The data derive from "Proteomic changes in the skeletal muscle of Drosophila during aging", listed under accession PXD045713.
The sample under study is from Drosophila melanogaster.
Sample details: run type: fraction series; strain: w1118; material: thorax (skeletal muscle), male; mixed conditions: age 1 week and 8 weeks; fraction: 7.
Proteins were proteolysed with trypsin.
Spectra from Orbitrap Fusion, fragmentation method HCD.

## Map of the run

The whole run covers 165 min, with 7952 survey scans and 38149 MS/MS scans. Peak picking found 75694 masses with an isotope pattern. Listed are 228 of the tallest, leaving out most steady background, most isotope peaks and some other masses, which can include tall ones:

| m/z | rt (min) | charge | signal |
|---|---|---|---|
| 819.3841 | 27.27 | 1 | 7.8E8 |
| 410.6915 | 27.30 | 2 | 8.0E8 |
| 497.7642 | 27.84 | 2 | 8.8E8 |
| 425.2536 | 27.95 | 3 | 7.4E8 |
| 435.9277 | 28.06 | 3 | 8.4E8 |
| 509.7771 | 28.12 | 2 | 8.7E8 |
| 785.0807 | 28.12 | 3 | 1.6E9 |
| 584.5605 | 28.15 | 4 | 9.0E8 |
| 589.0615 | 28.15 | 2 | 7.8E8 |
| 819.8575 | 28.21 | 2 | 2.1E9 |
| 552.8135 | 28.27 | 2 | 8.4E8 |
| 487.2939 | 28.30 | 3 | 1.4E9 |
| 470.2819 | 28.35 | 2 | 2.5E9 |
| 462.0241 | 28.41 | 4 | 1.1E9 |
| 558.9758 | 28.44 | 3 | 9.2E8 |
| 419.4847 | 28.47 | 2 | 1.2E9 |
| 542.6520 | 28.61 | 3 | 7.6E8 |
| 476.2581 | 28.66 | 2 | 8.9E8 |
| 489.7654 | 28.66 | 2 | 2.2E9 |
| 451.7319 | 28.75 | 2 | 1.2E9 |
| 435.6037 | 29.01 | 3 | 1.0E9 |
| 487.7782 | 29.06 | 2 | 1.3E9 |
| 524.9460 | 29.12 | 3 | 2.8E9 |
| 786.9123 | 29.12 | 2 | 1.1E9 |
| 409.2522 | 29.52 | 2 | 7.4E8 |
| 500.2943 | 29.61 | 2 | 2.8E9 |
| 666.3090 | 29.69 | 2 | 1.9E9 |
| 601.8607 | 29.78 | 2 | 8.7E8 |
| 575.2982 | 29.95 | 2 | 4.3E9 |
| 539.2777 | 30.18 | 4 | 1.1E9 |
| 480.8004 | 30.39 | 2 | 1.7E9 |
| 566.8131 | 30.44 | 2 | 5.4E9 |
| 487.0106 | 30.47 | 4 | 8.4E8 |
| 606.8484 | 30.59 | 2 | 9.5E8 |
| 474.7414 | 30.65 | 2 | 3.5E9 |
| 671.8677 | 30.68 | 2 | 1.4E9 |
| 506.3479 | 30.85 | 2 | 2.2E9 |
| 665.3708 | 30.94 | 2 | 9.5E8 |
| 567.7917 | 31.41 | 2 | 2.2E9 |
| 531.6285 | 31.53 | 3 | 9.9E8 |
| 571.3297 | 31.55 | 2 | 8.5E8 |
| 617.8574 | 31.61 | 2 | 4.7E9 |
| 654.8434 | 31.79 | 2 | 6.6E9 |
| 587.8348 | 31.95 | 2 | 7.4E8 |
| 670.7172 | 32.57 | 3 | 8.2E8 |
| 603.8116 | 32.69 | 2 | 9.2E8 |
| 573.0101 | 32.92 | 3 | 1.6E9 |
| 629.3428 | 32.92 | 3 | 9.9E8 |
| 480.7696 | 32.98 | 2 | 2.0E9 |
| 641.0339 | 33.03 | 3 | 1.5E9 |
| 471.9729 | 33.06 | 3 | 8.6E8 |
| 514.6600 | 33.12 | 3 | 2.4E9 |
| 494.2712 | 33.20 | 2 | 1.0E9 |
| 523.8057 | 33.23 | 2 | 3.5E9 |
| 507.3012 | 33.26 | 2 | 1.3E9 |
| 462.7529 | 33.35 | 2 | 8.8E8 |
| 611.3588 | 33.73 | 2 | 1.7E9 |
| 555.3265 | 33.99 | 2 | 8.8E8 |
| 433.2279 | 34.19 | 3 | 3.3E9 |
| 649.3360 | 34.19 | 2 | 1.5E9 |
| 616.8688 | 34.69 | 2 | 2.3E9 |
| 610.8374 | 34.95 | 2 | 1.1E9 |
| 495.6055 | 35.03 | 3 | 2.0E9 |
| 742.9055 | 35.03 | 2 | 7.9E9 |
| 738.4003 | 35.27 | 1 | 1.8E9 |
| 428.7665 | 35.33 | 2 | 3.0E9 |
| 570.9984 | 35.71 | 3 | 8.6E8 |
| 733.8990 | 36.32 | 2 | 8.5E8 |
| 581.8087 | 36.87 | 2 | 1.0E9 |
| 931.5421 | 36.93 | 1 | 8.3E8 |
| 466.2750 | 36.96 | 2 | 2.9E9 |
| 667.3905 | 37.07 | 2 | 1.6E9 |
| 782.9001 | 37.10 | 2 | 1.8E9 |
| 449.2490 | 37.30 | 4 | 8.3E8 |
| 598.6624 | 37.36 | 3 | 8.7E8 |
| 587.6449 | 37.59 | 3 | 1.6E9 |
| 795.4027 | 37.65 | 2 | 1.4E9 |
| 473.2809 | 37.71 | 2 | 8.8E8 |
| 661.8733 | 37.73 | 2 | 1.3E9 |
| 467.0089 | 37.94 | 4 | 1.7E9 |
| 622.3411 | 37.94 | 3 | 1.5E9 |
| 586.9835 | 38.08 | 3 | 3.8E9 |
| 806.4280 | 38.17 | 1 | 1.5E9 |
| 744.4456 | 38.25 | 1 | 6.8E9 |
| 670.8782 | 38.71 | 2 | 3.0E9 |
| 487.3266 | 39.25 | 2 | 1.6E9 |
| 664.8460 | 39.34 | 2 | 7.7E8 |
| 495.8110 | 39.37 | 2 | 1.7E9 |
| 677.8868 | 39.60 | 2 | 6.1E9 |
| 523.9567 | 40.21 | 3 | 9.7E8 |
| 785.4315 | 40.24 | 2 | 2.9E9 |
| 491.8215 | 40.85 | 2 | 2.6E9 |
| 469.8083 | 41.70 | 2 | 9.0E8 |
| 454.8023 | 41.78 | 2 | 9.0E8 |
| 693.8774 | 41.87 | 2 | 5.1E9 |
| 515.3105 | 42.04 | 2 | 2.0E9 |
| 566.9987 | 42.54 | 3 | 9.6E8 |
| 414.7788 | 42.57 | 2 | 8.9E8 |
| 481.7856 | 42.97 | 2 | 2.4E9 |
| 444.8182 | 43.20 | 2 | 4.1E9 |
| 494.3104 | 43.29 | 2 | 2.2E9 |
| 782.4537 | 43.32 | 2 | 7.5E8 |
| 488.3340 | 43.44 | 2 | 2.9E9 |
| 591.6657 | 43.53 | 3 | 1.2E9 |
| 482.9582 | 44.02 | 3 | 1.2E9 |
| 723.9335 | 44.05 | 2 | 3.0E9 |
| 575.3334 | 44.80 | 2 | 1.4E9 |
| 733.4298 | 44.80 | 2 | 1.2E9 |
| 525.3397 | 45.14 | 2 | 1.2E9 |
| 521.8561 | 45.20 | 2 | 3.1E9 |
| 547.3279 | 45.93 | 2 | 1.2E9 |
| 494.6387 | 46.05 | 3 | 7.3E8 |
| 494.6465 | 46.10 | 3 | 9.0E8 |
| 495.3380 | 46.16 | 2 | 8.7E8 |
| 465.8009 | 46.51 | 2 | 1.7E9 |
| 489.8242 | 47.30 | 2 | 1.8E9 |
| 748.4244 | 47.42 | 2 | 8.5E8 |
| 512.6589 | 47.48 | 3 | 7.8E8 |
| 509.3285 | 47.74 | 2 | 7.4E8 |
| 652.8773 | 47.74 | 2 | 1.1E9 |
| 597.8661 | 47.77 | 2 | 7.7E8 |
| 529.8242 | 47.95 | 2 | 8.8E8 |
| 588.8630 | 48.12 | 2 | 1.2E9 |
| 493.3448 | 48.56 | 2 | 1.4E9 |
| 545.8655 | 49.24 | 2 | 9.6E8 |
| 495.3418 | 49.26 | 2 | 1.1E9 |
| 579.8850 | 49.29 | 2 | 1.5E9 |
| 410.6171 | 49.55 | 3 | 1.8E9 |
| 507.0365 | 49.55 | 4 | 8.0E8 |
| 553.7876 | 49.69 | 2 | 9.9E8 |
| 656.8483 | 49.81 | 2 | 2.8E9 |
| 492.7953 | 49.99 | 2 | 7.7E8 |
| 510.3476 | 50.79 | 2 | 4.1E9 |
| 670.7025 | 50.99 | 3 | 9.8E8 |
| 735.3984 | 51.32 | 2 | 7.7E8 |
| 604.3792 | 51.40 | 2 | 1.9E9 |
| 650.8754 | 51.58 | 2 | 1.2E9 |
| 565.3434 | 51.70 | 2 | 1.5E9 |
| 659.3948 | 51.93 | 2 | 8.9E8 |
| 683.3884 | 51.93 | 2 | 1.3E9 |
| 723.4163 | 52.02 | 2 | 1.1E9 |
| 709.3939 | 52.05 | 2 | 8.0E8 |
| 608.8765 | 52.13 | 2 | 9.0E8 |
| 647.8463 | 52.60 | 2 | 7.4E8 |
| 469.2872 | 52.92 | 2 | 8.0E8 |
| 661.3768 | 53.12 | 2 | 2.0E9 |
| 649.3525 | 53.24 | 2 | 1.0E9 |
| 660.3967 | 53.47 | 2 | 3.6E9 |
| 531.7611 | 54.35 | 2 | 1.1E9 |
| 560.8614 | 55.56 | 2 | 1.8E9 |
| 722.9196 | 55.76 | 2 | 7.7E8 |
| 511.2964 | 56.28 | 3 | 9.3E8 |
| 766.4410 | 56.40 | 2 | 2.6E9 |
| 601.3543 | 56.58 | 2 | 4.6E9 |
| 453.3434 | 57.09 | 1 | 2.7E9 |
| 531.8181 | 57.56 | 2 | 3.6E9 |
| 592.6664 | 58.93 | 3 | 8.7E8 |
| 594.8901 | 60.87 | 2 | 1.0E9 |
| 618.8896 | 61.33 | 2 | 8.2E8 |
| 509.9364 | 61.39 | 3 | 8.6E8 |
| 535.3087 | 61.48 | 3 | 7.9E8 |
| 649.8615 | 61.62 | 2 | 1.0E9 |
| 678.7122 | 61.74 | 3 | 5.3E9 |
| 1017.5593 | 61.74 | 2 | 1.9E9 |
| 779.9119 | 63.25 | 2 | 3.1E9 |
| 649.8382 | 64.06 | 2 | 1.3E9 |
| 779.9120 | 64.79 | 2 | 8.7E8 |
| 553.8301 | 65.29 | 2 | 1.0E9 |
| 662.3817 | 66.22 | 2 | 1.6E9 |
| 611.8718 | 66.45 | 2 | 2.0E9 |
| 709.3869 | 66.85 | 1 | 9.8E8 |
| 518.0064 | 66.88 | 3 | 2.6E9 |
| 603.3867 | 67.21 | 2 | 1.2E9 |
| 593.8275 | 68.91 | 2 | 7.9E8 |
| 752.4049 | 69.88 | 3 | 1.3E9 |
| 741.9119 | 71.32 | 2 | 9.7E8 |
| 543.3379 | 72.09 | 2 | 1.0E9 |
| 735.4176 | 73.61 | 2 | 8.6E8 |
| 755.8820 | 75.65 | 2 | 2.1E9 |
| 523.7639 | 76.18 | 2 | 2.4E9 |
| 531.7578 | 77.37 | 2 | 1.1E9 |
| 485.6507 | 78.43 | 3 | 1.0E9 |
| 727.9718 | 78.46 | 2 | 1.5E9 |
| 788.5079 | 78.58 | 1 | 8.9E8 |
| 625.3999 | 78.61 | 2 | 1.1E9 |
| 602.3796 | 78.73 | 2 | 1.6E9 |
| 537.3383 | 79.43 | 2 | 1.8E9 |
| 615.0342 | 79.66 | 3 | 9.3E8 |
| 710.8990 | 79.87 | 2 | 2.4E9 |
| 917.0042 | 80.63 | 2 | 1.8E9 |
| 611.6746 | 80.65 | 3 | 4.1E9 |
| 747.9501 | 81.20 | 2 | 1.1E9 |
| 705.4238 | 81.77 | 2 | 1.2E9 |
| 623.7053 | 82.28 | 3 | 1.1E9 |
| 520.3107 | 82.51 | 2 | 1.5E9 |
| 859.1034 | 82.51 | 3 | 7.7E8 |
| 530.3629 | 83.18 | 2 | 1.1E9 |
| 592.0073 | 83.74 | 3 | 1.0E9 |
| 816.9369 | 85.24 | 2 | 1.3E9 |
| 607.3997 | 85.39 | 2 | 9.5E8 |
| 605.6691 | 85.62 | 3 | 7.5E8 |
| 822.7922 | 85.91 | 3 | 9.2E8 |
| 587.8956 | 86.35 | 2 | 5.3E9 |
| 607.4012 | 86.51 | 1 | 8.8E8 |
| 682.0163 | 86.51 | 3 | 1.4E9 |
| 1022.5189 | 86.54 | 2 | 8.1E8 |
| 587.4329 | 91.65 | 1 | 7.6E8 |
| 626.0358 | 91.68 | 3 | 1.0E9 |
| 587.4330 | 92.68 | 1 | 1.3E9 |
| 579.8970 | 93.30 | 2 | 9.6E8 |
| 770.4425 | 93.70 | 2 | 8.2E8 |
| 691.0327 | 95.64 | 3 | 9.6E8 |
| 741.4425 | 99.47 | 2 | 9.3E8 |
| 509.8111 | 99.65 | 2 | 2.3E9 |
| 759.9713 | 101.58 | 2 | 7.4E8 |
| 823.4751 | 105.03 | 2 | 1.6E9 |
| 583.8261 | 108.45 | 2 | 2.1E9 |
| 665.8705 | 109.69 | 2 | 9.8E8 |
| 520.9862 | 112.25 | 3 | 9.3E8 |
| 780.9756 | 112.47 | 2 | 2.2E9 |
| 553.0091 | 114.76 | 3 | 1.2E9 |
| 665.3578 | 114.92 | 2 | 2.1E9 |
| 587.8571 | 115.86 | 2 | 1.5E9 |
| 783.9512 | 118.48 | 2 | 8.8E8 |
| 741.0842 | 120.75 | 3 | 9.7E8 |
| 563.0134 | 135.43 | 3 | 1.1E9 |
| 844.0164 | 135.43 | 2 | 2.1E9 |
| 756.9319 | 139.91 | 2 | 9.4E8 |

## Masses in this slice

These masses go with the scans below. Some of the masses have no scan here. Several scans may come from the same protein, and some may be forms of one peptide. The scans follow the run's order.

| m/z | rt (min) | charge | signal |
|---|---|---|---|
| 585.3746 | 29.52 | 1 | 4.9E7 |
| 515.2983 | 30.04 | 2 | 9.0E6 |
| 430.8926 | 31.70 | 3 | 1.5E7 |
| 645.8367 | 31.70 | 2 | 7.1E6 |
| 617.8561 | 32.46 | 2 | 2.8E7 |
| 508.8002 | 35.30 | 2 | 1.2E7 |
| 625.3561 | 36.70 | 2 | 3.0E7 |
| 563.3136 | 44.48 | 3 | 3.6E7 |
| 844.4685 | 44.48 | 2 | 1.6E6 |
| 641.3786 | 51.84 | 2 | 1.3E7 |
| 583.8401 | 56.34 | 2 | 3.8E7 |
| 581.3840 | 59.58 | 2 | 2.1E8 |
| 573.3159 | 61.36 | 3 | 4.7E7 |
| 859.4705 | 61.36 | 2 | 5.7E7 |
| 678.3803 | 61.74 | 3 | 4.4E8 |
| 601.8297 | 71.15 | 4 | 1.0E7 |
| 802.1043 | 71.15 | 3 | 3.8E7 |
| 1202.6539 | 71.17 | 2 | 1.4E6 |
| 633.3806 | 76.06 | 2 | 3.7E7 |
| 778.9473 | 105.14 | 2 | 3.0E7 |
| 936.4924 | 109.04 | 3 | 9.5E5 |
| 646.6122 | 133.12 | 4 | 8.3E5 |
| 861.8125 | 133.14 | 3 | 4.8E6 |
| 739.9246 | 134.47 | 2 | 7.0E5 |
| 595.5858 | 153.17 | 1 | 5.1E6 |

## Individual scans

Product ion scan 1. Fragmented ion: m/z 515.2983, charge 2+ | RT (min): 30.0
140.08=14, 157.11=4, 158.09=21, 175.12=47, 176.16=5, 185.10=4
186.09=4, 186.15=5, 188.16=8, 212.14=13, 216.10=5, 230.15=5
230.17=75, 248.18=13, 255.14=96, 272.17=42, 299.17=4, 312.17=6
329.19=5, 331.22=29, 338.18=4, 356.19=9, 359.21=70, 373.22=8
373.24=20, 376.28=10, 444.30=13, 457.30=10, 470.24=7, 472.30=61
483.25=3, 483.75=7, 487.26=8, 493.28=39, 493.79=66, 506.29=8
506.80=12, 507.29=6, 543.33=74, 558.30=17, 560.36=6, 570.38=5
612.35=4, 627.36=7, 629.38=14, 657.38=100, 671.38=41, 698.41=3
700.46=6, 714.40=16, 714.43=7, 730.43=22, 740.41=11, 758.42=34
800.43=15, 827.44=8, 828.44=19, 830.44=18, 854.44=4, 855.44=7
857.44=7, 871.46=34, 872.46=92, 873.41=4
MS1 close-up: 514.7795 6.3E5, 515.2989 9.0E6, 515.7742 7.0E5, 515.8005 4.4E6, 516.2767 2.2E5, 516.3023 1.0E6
Best candidate: (tmt)-ELANTPR
Chance of being right: 0.99
From: Molybdopterin synthase sulfur carrier subunit (Mocs2A, P0C919)
Assigned peaks: b4 657.38; y2-NH3 255.14; cleaved tag 230.17; b3 543.33; b1 359.21; b2 472.30; y1 175.12; y2 272.17; y6 671.38; b5 758.42; a1 331.22; a5 730.43; y1-NH3 158.09; y5 558.30; a4 629.38; a2 444.30; b5-H2O 740.41; y3-NH3 356.19; y4 487.26; precursor-H2O^2+ 506.29; y3 373.22; y4-NH3 470.24; NT internal 216.10; LAN internal 299.17; y1-H2O 157.11; AN internal 186.09

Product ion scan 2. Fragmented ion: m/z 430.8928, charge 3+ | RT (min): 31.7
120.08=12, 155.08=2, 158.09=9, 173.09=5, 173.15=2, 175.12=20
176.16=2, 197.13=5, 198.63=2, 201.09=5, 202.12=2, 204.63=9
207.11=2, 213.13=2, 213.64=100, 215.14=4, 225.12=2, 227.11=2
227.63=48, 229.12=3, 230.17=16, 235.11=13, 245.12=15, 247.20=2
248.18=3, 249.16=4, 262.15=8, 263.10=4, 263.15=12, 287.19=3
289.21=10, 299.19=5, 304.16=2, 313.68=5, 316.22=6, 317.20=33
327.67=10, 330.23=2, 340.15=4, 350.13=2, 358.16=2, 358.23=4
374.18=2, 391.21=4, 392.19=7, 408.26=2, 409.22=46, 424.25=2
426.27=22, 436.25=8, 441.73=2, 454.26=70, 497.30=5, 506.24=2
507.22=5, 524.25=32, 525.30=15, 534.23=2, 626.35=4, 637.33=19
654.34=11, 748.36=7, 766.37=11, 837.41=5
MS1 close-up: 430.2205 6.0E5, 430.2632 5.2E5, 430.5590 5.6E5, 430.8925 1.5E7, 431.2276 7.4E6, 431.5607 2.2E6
Best candidate: (tmt)-SHAEIDFSR
Chance of being right: 0.99
From: FI04003p (CG1371-RA, B9EQR0)
Assigned peaks: b2 454.26; b2^2+ 227.63; y3 409.22; b1 317.20; y4 524.25; a2 426.27; y1 175.12; y5 637.33; cleaved tag 230.17; b3 525.30; y2-NH3 245.12; FS internal 235.11; b3^2+ 263.15; immonium F 120.08; b4 654.34; y6 766.37; a1 289.21; b4^2+ 327.67; y1-NH3 158.09; y2 262.15; b2-H2O 436.25; y6-H2O 748.36; y3-NH3 392.19; a3 497.30; y7 837.41; AE internal 201.09; AE-CO internal 173.09; y4-NH3 507.22; y3-H2O 391.21; a4 626.35; DF internal 263.10; EID-H2O internal 340.15; ID internal 229.12; FS-CO internal 207.11; y4-H2O 506.24; DFS internal 350.13; b6^2+ 441.73; EID internal 358.16

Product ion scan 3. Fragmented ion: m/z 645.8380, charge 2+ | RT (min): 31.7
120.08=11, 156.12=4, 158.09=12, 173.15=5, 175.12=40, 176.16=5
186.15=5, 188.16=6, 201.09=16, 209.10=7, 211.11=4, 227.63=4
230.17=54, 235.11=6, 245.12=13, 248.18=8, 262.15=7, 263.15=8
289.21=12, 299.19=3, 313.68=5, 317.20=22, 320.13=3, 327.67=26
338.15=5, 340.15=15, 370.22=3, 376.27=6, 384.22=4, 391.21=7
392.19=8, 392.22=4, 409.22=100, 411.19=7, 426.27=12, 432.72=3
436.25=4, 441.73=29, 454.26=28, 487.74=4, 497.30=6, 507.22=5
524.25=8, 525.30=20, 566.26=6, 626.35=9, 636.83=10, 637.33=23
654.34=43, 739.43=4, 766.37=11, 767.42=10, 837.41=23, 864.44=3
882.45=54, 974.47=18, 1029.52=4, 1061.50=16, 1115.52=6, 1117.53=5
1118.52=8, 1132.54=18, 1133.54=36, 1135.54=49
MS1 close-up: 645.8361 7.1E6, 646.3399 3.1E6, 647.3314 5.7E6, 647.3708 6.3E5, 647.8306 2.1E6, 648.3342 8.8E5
The same neutral mass as scan 2, in a different charge state and at about the same time. Shared peaks include that scan's b6^2+, y1, y2, y3, y4, y5, y6 and y7.
Best candidate: (tmt)-SHAEIDFSR
Chance of being right: 0.99
From: FI04003p (CG1371-RA, B9EQR0)
Assigned peaks: y3 409.22; cleaved tag 230.17; b6 882.45; b4 654.34; y1 175.12; b6^2+ 441.73; b2 454.26; b4^2+ 327.67; y5 637.33; y7 837.41; b1 317.20; b3 525.30; y8 974.47; AE internal 201.09; y2-NH3 245.12; a1 289.21; a2 426.27; y1-NH3 158.09; immonium F 120.08; y6 766.37; precursor-H2O^2+ 636.83; b5 767.42; a4 626.35; y3-NH3 392.19; y4 524.25; y3-H2O 391.21; y2 262.15; HA internal 209.10; FS internal 235.11; a3 497.30; y4-NH3 507.22; HAE internal 338.15; b2-H2O 436.25; a5 739.43; b5^2+ 384.22; b7 1029.52; y8^2+ 487.74; b6-H2O 864.44; b6-H2O^2+ 432.72; HAE-H2O internal 320.13

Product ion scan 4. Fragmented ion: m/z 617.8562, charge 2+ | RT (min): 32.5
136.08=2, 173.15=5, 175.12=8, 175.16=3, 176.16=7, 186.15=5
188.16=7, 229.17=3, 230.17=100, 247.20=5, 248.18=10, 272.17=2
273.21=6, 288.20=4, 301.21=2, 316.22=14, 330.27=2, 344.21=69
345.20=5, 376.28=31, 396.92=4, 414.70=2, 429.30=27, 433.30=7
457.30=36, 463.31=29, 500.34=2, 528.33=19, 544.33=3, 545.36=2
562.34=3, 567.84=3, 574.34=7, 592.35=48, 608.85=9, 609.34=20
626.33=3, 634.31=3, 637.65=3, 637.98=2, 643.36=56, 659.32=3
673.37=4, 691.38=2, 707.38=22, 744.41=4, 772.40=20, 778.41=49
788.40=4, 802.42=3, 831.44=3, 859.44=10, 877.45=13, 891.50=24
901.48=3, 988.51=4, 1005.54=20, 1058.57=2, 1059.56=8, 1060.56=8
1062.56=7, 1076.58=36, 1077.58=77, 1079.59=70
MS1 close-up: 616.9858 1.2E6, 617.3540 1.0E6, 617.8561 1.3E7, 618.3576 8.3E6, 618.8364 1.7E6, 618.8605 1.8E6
Best candidate: (tmt)-NIADESK(tmt)
Chance of being right: 0.85
From: Centrosome-associated zinc finger protein Cp190 (Cp190, Q24478)
Assigned peaks: cleaved tag 230.17; b1 344.21; b4 643.36; y5 778.41; y3 592.35; b2 457.30; y1 376.28; y2 463.31; a2 429.30; y6 891.50; y4 707.38; precursor-NH3^2+ 609.34; b5 772.40; b3 528.33; a1 316.22; b6 859.44; precursor-H2O^2+ 608.85; y3-H2O 574.34; a5 744.41; a6 831.44; b4-NH3 626.33; a3 500.34

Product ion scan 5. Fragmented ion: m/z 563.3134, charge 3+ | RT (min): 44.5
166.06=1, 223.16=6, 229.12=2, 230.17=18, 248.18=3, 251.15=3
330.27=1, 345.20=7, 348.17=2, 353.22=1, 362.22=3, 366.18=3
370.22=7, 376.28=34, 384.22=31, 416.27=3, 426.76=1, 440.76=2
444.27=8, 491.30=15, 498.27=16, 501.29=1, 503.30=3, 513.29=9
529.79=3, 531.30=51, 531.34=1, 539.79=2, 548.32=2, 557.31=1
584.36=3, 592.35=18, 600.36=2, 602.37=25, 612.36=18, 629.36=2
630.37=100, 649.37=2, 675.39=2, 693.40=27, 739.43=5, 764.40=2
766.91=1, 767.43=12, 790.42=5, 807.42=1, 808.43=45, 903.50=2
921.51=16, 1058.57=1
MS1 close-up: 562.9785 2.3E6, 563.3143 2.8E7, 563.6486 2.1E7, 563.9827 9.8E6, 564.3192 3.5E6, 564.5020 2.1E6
Best candidate: (tmt)-DVSVHIDTTDK(tmt)
Chance of being right: 0.99
From: Staphylococcal nuclease domain-containing protein 1 (Tudor-SN, Q9W0S7)
Assigned peaks: b4 630.37; b3 531.30; y5 808.43; y1 376.28; b5^2+ 384.22; y4 693.40; a4 602.37; cleaved tag 230.17; b4-H2O 612.36; y3 592.35; y6 921.51; b7^2+ 498.27; y2 491.30; b5 767.43; b3-H2O 513.29; b2 444.27; b1 345.20; HI-CO internal 223.16; y5-H2O 790.42; a5 739.43; HI internal 251.15; HID internal 366.18; a3 503.30; y7^2+ 529.79; a2 416.27; b8-H2O^2+ 539.79; b6^2+ 440.76; y4-H2O 675.39; ID internal 229.12; y6-H2O 903.50; precursor-H2O^3+ 557.31; y7 1058.57

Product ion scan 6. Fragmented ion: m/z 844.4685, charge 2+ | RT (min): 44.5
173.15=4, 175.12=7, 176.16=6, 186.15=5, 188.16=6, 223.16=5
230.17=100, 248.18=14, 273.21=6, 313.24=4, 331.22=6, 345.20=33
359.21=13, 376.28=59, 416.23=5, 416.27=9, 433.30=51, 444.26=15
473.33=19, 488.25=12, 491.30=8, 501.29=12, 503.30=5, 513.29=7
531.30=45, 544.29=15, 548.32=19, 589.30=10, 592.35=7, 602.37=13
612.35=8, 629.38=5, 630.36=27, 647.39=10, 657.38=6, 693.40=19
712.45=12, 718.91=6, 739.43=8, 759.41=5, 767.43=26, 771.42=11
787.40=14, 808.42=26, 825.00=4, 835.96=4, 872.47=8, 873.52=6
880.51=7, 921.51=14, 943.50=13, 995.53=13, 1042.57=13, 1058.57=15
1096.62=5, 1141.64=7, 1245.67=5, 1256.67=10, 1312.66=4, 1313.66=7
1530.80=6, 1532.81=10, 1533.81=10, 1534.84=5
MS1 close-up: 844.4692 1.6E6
Same neutral mass as scan 5, at another charge and at about the same time. The peaks in common include that scan's b5, y1, y2, y3, y4, y5, y6 and y7.
Best candidate: (tmt)-DVSVHIDTTDK(tmt)
Chance of being right: 0.99
From: Staphylococcal nuclease domain-containing protein 1 (Tudor-SN, Q9W0S7)
Assigned peaks: cleaved tag 230.17; y1 376.28; b3 531.30; b1 345.20; b4 630.36; y5 808.42; b5 767.43; y4 693.40; b2 444.26; y7 1058.57; y6 921.51; a4 602.37; b7 995.53; a2 416.27; a5 739.43; b4-H2O 612.35; y2 491.30; b6 880.51; b3-H2O 513.29; y3 592.35; a3 503.30; b10 1312.66

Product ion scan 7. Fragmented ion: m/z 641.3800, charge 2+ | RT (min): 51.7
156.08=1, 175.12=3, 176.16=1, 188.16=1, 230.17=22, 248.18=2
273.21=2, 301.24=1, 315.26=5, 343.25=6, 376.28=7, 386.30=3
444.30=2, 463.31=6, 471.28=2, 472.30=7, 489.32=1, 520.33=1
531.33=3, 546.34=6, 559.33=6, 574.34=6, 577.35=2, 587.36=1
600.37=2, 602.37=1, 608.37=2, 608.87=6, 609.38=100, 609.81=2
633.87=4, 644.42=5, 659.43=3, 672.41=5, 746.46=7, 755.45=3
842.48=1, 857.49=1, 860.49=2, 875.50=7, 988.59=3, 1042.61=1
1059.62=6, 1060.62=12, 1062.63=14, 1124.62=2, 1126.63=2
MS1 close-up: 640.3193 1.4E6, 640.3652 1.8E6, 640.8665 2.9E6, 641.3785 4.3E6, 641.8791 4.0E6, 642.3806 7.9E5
Best candidate: (tmt)-LESLM(ox)SK(tmt)
Chance of being right: 0.99
From: Staphylococcal nuclease domain-containing protein 1 (Tudor-SN, Q9W0S7)
Assigned peaks: precursor-CH4SO^2+ 609.38; cleaved tag 230.17; b2 472.30; y1 376.28; y5-CH4SO 746.46; y6-CH4SO 875.50; b1 343.25; y3-CH4SO 546.34; b3 559.33; y2 463.31; a4 644.42; b4 672.41; a1 315.26; b5-CH4SO 755.45; a3 531.33; y4-CH4SO 659.43; a2 444.30; b6-CH4SO 842.48

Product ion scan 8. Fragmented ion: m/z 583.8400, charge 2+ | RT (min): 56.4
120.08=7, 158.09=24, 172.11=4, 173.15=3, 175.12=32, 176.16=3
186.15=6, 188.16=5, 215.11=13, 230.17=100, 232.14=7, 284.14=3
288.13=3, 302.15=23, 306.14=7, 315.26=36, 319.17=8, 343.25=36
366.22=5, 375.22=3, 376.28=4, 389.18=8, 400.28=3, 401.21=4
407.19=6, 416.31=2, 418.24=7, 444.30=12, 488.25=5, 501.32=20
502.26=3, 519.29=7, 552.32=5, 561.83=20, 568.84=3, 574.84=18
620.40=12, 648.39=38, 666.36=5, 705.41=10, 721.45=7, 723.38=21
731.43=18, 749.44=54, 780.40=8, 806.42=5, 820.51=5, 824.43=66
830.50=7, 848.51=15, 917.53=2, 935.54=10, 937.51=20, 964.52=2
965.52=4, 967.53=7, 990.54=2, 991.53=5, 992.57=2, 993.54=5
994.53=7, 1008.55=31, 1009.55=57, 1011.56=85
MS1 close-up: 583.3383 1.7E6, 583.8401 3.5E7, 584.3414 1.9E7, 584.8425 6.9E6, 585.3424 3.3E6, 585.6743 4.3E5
Best candidate: (tmt)-ITGFTVSGR
Chance of being right: 0.99
From: FI04003p (CG1371-RA, B9EQR0)
Assigned peaks: cleaved tag 230.17; y8 824.43; b5 749.44; b4 648.39; a1 315.26; b1 343.25; y1 175.12; y1-NH3 158.09; y3-NH3 302.15; y7 723.38; b3 501.32; b5-H2O 731.43; precursor-H2O^2+ 574.84; b6 848.51; y2-NH3 215.11; b2 444.30; a4 620.40; b7 935.54; y3 319.17; y5 519.29; a5 721.45; immonium F 120.08; y2 232.14; y4 418.24; b6-H2O 830.50; TGF internal 306.14; TGFT internal 407.19; a6 820.51; y6 666.36; y8-H2O 806.42; y4-NH3 401.21; TGF-H2O internal 288.13; y5-NH3 502.26; b8 992.57; a2 416.31; b7-H2O 917.53

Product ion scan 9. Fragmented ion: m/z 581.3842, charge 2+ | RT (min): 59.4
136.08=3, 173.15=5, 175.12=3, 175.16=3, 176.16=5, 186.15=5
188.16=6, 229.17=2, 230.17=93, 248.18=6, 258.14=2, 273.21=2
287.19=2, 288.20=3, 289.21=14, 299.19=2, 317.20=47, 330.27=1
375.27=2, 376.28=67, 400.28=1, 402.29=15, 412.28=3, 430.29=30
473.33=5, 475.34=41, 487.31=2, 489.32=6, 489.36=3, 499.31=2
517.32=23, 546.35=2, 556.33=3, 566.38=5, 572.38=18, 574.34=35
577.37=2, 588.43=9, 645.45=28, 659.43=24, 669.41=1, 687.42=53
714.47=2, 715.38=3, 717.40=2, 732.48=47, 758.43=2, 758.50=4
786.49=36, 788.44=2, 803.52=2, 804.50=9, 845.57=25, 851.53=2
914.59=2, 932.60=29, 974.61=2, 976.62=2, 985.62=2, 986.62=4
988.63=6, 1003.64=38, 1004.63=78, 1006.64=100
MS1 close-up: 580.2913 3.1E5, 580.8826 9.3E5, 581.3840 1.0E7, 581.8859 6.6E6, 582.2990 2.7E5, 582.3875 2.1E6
Best candidate: (tmt)-SLSGIVK(tmt)
Chance of being right: 0.99
From: Staphylococcal nuclease domain-containing protein 1 (Tudor-SN, Q9W0S7)
Assigned peaks: cleaved tag 230.17; y1 376.28; b5 687.42; b1 317.20; y5 732.48; y2 475.34; b6 786.49; b4 574.34; b2 430.29; y4 645.45; y6 845.57; a5 659.43; b3 517.32; precursor-H2O^2+ 572.38; a2 402.29; a1 289.21; y3 588.43; a3 489.32; a6 758.50; b2-H2O 412.28; b4-H2O 556.33; LSG internal 258.14; y5-H2O 714.47; a4 546.35; b3-H2O 499.31; b5-H2O 669.41

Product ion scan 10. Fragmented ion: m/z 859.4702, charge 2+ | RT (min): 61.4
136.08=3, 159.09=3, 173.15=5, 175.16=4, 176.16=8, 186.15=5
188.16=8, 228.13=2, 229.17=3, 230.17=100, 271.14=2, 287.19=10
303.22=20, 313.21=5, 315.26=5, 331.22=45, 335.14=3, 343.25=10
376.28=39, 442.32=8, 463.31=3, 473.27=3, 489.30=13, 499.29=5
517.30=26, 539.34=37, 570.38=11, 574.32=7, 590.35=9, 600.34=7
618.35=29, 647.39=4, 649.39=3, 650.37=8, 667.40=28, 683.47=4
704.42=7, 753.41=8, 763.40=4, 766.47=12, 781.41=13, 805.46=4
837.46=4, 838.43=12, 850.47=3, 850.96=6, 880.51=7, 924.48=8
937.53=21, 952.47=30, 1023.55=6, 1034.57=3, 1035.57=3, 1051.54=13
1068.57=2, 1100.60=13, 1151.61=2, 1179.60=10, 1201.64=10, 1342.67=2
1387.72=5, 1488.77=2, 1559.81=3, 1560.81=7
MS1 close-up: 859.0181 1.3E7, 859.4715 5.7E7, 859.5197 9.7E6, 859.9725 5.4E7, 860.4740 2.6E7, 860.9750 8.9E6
Best candidate: (tmt)-TWTYGNVQYK(tmt)
Chance of being right: 0.99
From: nucleoside diphosphate phosphatase (NTPase, M9PBV2)
Assigned peaks: cleaved tag 230.17; b1 331.22; y1 376.28; y2 539.34; b6 952.47; b3 618.35; y3 667.40; b2 517.30; y6 937.53; a1 303.22; b7 1051.54; b4 781.41; a2 489.30; y7 1100.60; b5 838.43; y4 766.47; b8 1179.60; y8 1201.64; a3 590.35; a6 924.48; y3-NH3 650.37; a4 753.41; b3-H2O 600.34; y5 880.51; precursor-NH3^2+ 850.96; a7 1023.55; b2-H2O 499.29; y9 1387.72; b4-H2O 763.40; precursor-H2O^2+ 850.47; immonium W 159.09; YGN internal 335.14; immonium Y 136.08; y3-H2O 649.39; b9 1342.67; GNV internal 271.14; VQ internal 228.13; a8 1151.61
Probable second peptide in the scan: (tmt)-LVQITQTGPSSK(tmt), 2+, precursor 859.02. Ions: b2 442.32; y2 463.31; b3 570.38; y4 647.39; b4 683.47; y5 704.42; y6 805.46; y8 1034.57

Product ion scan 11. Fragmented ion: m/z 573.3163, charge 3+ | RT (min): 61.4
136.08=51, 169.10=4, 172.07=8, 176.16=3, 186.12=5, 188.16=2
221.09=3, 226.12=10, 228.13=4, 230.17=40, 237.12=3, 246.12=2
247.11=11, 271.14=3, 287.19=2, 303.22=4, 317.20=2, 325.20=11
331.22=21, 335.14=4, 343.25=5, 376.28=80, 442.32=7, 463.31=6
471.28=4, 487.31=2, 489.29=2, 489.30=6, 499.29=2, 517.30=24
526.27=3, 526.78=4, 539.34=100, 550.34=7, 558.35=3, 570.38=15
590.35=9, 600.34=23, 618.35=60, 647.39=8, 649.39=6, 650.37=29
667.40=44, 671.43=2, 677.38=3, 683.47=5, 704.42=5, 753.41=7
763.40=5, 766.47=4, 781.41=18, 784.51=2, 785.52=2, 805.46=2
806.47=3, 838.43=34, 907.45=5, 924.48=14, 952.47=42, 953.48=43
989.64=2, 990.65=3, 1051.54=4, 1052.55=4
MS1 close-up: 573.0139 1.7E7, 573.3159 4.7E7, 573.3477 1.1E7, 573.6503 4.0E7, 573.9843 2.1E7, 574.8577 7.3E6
Same neutral mass as scan 10, in a different charge state and at about the same time. The peaks in common include that scan's b4, b5, b6, b7, y1, y2, y3 and y4.
Best candidate: (tmt)-TWTYGNVQYK(tmt)
Chance of being right: 0.99
From: nucleoside diphosphate phosphatase (NTPase, M9PBV2)
Assigned peaks: y2 539.34; y1 376.28; b3 618.35; immonium Y 136.08; y3 667.40; b6 M+1 953.48; b6 952.47; cleaved tag 230.17; b5 838.43; y3-NH3 650.37; b2 517.30; b3-H2O 600.34; b1 331.22; b4 781.41; a6 924.48; a3 590.35; GN internal 172.07; a4 753.41; y3-H2O 649.39; a2 489.30; b4-H2O 763.40; y4 766.47; VQ internal 228.13; YGN internal 335.14; a1 303.22; b7 M+1 1052.55; b7 1051.54; YG internal 221.09; GNV internal 271.14; b2-H2O 499.29
Probable second peptide in the scan: (tmt)-LVQITQTGPSSK(tmt), 3+, precursor 573.01. Ions: b2 442.32; y2 463.31; y3 550.34; b3 570.38; y4 647.39; b4 683.47; y5 704.42; b5 784.51; y6 805.46

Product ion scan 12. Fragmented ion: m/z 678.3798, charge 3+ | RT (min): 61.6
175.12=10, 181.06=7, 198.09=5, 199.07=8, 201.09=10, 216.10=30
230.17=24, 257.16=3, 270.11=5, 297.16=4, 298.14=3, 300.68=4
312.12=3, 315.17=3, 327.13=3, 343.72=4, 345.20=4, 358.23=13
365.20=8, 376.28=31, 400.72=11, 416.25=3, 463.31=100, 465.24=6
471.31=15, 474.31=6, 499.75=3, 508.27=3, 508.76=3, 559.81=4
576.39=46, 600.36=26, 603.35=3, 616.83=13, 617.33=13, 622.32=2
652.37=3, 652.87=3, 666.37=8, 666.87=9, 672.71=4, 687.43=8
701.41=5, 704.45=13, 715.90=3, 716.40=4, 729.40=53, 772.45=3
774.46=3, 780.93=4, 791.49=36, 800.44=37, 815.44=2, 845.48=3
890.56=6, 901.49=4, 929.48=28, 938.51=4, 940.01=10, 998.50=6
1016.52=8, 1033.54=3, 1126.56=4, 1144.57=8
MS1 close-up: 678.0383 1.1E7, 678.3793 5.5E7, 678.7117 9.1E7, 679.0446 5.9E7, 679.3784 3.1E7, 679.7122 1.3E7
Best candidate: (tmt)-DK(tmt)ETGENVVESIVR
Chance of being right: 0.90
From: Staphylococcal nuclease domain-containing protein 1 (Tudor-SN, Q9W0S7)
Assigned peaks: cleaved tag 230.17; b7^2+ M+1 617.33; b7^2+ 616.83; y1 175.12; b8^2+ M+1 666.87; b8^2+ 666.37; y4 474.31; b6^2+ 559.81; b9^2+ M+1 716.40; b1 345.20; precursor-NH3^3+ 672.71; b3^2+ 416.25; y2-NH3 257.16; b9^2+ 715.90; y5 603.35

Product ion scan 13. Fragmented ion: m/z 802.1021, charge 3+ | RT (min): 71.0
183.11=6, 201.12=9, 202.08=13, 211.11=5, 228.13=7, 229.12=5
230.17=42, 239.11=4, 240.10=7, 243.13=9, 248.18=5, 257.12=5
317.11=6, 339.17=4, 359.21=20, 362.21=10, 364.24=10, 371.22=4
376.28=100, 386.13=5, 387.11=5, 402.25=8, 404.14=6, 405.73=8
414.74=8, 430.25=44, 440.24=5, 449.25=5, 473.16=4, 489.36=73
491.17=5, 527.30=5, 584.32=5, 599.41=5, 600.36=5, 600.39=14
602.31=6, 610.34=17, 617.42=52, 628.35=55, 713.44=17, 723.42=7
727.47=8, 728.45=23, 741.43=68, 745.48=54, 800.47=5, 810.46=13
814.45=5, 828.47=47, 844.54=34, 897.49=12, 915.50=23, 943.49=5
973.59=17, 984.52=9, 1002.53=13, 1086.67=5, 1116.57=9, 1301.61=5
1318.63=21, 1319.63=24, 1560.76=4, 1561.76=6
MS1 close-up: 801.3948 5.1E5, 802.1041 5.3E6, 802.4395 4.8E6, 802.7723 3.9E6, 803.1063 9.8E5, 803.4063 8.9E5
Best candidate: (tmt)-EAPTLSSSNSDLEVQQLK(tmt)
Chance of being right: 0.99
From: Stromal interaction molecule homolog (Stim, P83094)
Assigned peaks: y1 376.28; y2 489.36; b5 741.43; b4 628.35; y4 745.48; y3 617.42; b6 828.47; b2 430.25; cleaved tag 230.17; y5 844.54; b11 M+1 1319.63; b7 915.50; y4-NH3 728.45; b11 1318.63; b1 359.21; b4-H2O 610.34; a5 713.44; y6 973.59; y3-NH3 600.39; SN internal 202.08; b8 1002.53; b6-H2O 810.46; b7-H2O 897.49; LS internal 201.12; b8-H2O 984.52; b9 1116.57; LE internal 243.13; a2 402.25; y4-H2O 727.47; b5-H2O 723.42; VQ internal 228.13; NSD internal 317.11; b13 M+1 1561.76; SNSD internal 404.14; LS-H2O internal 183.11; b3 527.30; QQ internal 257.12; a4 600.36; DL internal 229.12; a6 800.47; y3-H2O 599.41; y7 1086.67; b11-NH3 1301.61; b13 1560.76

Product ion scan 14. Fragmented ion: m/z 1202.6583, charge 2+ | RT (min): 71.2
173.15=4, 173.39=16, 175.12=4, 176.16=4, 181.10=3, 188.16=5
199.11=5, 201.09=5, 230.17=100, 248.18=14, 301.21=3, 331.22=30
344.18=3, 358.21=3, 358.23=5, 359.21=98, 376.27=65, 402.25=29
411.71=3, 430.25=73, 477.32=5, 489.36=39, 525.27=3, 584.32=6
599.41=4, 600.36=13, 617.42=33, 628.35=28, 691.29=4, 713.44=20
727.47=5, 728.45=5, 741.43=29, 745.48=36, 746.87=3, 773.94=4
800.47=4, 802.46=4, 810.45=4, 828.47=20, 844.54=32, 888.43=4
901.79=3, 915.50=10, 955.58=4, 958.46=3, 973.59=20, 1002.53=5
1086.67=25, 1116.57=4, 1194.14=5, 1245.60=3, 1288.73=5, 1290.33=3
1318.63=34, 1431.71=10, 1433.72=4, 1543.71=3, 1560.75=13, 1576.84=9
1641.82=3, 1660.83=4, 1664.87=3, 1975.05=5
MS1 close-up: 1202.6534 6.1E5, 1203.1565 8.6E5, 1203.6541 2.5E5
The same neutral mass as scan 13, at another charge and at about the same time. Recurring here: scan 13's b13, y1, y2, y3, y4, y5, y6 and y7.
Best candidate: (tmt)-EAPTLSSSNSDLEVQQLK(tmt)
Chance of being right: 0.99
From: Stromal interaction molecule homolog (Stim, P83094)
Assigned peaks: cleaved tag 230.17; b1 359.21; b2 430.25; y1 376.27; y2 489.36; y4 745.48; b11 1318.63; y3 617.42; y5 844.54; a1 331.22; b5 741.43; a2 402.25; b4 628.35; y7 1086.67; b6 828.47; y6 973.59; a5 713.44; b13 1560.75; a4 600.36; b12 1431.71; b7 915.50; y12 1576.84; y4-H2O 727.47; y9 1288.73; y16 1975.05; y4-NH3 728.45; b8 1002.53; precursor-NH3^2+ 1194.14; PT internal 199.11; b9 1116.57; b6-H2O 810.45; y6-H2O 955.58; a6 800.47; y3-H2O 599.41; b14-H2O 1641.82; PT-H2O internal 181.10

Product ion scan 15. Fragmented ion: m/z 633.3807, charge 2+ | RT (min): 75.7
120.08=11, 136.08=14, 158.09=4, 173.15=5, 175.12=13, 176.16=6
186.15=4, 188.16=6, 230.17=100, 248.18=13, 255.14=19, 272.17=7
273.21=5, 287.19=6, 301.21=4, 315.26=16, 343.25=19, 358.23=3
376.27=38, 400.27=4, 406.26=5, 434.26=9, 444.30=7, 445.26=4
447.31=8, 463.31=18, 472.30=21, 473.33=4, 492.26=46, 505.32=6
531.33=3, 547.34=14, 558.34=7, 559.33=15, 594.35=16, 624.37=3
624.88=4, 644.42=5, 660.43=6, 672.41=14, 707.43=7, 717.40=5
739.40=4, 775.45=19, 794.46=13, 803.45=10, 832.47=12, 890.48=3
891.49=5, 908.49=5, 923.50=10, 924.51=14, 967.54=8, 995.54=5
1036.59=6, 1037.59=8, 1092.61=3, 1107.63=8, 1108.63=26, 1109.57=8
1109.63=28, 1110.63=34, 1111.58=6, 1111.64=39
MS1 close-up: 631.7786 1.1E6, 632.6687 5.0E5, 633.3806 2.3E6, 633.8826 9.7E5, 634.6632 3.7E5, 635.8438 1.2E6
Compared with scan 7, this peptide measures about 16.00 Da lighter. The peaks in common include that scan's b1, b2, b3, b4, y1 and y2.
Best candidate: (tmt)-LESLMSK(tmt)
Chance of being right: 0.99
From: Staphylococcal nuclease domain-containing protein 1 (Tudor-SN, Q9W0S7)
Assigned peaks: cleaved tag 230.17; y1 376.27; b2 472.30; a5 775.45; b1 343.25; y2 463.31; y3 594.35; a1 315.26; b3 559.33; b4 672.41; y5 794.46; y6 923.50; b5 803.45; y4 707.43; a2 444.30; a4 644.42; precursor-H2O^2+ M+1 624.88; b6 890.48; precursor-H2O^2+ 624.37; a3 531.33

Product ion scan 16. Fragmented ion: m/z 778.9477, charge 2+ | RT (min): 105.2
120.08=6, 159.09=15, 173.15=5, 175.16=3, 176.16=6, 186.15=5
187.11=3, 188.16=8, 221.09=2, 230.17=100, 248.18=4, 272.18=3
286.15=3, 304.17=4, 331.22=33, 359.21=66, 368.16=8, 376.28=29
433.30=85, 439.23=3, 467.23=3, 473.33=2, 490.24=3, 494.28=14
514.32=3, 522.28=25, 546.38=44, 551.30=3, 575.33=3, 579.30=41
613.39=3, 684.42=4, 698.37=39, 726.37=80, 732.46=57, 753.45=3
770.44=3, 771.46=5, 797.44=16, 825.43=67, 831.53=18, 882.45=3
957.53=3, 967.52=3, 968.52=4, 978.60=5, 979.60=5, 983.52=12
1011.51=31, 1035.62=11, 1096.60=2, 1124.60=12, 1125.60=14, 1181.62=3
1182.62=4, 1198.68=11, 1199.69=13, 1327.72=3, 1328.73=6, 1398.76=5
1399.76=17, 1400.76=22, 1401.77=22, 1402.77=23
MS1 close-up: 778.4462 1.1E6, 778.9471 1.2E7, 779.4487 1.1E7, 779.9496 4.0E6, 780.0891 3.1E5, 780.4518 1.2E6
Best candidate: (tmt)-EYGFVWIGK(tmt)
Chance of being right: 0.99
From: Staphylococcal nuclease domain-containing protein 1 (Tudor-SN, Q9W0S7)
Assigned peaks: cleaved tag 230.17; y2 433.30; b4 726.37; b5 825.43; b1 359.21; y4 732.46; y3 546.38; b3 579.30; a4 698.37; a1 331.22; b6 1011.51; y1 376.28; b2 522.28; y5 831.53; a5 797.44; immonium W 159.09; a2 494.28; b7 M+1 1125.60; y8 M+1 1199.69; b7 1124.60; a6 983.52; y7 1035.62; y8 1198.68; YGF internal 368.16; immonium F 120.08; y6 M+1 979.60; y6 978.60; b8 M+1 1182.62; GFV internal 304.17; VW internal 286.15; YGFV internal 467.23; a3 551.30; b8 1181.62; GFVW internal 490.24; a7 1096.60; YG internal 221.09

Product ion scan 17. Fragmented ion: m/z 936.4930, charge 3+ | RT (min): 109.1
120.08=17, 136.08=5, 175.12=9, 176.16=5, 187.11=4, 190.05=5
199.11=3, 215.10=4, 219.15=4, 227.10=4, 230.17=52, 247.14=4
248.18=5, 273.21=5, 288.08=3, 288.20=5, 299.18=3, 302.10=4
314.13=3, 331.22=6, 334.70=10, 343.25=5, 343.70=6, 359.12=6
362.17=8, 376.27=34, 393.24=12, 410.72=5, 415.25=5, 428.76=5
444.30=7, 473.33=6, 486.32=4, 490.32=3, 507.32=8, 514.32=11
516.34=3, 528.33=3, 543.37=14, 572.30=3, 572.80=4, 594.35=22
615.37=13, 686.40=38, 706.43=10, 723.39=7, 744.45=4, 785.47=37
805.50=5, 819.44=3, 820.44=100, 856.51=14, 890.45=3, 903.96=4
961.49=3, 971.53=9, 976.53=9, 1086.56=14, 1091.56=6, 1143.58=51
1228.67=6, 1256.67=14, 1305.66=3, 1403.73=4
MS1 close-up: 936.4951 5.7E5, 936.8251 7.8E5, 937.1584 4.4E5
Best candidate: (tmt)-GQVTAVADDGIFVDVDGVPESMK(tmt)
Chance of being right: 0.99
From: Fragile X messenger ribonucleoprotein 1 homolog (Fmr1, Q9NFU0)
Assigned peaks: y5 820.44; cleaved tag 230.17; b10 1143.58; b5 686.40; b6 785.47; y1 376.27; y3 594.35; immonium F 120.08; b7 856.51; b11 1256.67; b9 1086.56; b4 615.37; b3 514.32; y7 976.53; b8 971.53; y2 507.32; FVD internal 362.17; y4 723.39; ADDG internal 359.12; y8 1091.56; a11 1228.67; b2 415.25; y5^2+ 410.72; FV-CO internal 219.15; PE internal 227.10; b12 1403.73; VD-CO internal 187.11; VD internal 215.10; FV internal 247.14; a3 486.32; ADD internal 302.10; PE-CO internal 199.11; DDG internal 288.08; PES internal 314.13; y10 1305.66

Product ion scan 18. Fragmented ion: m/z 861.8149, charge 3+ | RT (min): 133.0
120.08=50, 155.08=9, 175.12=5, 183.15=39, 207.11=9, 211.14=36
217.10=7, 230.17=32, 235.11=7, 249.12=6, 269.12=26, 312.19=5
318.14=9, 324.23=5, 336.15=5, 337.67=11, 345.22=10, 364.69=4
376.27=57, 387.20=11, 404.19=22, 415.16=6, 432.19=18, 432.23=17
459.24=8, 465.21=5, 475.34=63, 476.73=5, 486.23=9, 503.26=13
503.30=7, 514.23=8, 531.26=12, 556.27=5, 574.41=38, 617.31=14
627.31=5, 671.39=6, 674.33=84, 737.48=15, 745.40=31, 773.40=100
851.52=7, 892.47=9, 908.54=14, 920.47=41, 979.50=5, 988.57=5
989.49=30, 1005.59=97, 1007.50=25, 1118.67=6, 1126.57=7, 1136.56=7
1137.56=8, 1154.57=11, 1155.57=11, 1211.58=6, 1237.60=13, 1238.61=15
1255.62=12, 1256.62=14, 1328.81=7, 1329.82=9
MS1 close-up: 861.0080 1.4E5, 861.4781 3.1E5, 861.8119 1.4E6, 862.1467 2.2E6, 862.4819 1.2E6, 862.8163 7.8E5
Best candidate: (tmt)-SDANGVFSFTPIIPGNYVVK(tmt)
Chance of being right: 0.99
From: FI04003p (CG1371-RA, B9EQR0)
Assigned peaks: b6 773.40; y7 1005.59; b5 674.33; y2 475.34; y1 376.27; immonium F 120.08; b7 920.47; PI-CO internal 183.15; y3 574.41; PI internal 211.14; cleaved tag 230.17; a6 745.40; b8-H2O 989.49; PGN internal 269.12; b8 1007.50; PGNY internal 432.19; b2 432.23; y4 737.48; b10-H2O M+1 1238.61; b10 M+1 1256.62; y6 908.54; b4 617.31; b3 503.26; b10-H2O 1237.60; b10 1255.62; PGNYV internal 531.26; b9 M+1 1155.57; b9 1154.57; PG internal 155.08; FS-CO internal 207.11; SFT-H2O internal 318.14; a7 892.47; y10 M+1 1329.82; b9-H2O M+1 1137.56; y7^2+ 503.30; FS-H2O internal 217.10; y10 1328.81; y5 851.52; FS internal 235.11; b9-H2O 1136.56; a9 1126.57; y8 1118.67; FT internal 249.12; SFT internal 336.15; a8 979.50; PII internal 324.23; TPI internal 312.19; y7-NH3 988.57

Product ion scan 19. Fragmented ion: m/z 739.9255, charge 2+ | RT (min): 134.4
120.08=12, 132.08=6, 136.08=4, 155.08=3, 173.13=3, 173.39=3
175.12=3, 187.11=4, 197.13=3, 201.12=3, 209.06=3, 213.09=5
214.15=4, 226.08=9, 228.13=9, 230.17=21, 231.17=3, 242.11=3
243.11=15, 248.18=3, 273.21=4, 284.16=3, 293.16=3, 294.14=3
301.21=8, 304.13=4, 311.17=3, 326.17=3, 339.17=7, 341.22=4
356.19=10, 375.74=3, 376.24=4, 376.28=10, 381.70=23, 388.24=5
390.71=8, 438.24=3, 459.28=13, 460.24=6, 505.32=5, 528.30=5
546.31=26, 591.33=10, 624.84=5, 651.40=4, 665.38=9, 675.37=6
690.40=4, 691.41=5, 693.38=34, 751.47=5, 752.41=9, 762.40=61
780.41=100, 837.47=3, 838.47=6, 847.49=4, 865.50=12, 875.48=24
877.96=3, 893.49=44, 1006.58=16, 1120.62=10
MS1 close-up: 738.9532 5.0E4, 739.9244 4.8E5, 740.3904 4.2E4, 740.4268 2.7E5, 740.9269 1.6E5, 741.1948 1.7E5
Best candidate: (tmt)-ASASFSILNQLV
Chance of being right: 0.99
From: GEO08248p1 (Orcokinin, Q9W1F8)
Assigned peaks: b6 780.41; b6-H2O 762.40; b7 893.49; b5 693.38; b4 546.31; b7-H2O 875.48; cleaved tag 230.17; b8 1006.58; NQ internal 243.11; b3 459.28; immonium F 120.08; a7 865.50; b9 1120.62; LNQ internal 356.19; LN internal 228.13; a5 665.38; a6 752.41; b1 301.21; b5-H2O 675.37; b4-H2O 528.30; b2 388.24; y3-H2O 341.22; a1 273.21; SI-CO internal 173.13; y2 231.17; SI internal 201.12

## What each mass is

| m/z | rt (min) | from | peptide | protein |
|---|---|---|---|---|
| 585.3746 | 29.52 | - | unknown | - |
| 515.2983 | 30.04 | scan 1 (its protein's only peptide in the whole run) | (tmt)-ELANTPR | Mocs2A (rests on one peptide) |
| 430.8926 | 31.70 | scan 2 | (tmt)-SHAEIDFSR | FI04003p (B9EQR0) |
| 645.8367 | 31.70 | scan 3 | (tmt)-SHAEIDFSR | FI04003p (B9EQR0) |
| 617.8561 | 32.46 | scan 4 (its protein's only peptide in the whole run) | (tmt)-NIADESK(tmt) | Cp190 (rests on one peptide) |
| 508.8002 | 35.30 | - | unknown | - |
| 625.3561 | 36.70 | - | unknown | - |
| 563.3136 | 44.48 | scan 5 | (tmt)-DVSVHIDTTDK(tmt) | Tudor-SN |
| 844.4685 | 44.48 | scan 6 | (tmt)-DVSVHIDTTDK(tmt) | Tudor-SN |
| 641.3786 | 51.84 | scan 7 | (tmt)-LESLM(ox)SK(tmt) | Tudor-SN |
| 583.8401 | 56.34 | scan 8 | (tmt)-ITGFTVSGR | FI04003p (B9EQR0) |
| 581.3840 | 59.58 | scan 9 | (tmt)-SLSGIVK(tmt) | Tudor-SN |
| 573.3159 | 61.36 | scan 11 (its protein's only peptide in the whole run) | (tmt)-TWTYGNVQYK(tmt) | NTPase (rests on one peptide) |
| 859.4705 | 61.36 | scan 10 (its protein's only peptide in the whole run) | (tmt)-TWTYGNVQYK(tmt) | NTPase (rests on one peptide) |
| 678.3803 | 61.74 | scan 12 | (tmt)-DK(tmt)ETGENVVESIVR | Tudor-SN |
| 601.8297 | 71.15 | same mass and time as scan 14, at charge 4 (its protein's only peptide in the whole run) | (tmt)-EAPTLSSSNSDLEVQQLK(tmt) | Stim (rests on one peptide) |
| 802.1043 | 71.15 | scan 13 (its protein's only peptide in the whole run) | (tmt)-EAPTLSSSNSDLEVQQLK(tmt) | Stim (rests on one peptide) |
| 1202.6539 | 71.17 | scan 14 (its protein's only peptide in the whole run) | (tmt)-EAPTLSSSNSDLEVQQLK(tmt) | Stim (rests on one peptide) |
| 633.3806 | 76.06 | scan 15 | (tmt)-LESLMSK(tmt) | Tudor-SN |
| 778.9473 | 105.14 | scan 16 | (tmt)-EYGFVWIGK(tmt) | Tudor-SN |
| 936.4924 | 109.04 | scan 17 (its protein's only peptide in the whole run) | (tmt)-GQVTAVADDGIFVDVDGVPESMK(tmt) | Fmr1 (rests on one peptide) |
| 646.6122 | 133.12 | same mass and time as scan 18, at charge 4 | (tmt)-SDANGVFSFTPIIPGNYVVK(tmt) | FI04003p (B9EQR0) |
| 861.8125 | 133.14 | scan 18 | (tmt)-SDANGVFSFTPIIPGNYVVK(tmt) | FI04003p (B9EQR0) |
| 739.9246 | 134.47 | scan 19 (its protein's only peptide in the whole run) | (tmt)-ASASFSILNQLV | Orcokinin (rests on one peptide) |
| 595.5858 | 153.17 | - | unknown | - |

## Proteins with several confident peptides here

- Scans 2, 3, 8 and 18: 3 peptides of FI04003p (CG1371-RA, B9EQR0). These scans cover residues 36-44, 153-172 and 316-324 of its 1200 residues.
- Scans 5, 6, 7, 9, 12, 15 and 16: 5 peptides of Staphylococcal nuclease domain-containing protein 1 (Tudor-SN, Q9W0S7). These scans cover residues 24-30, 109-131, 605-615 and 727-733 of its 926 residues.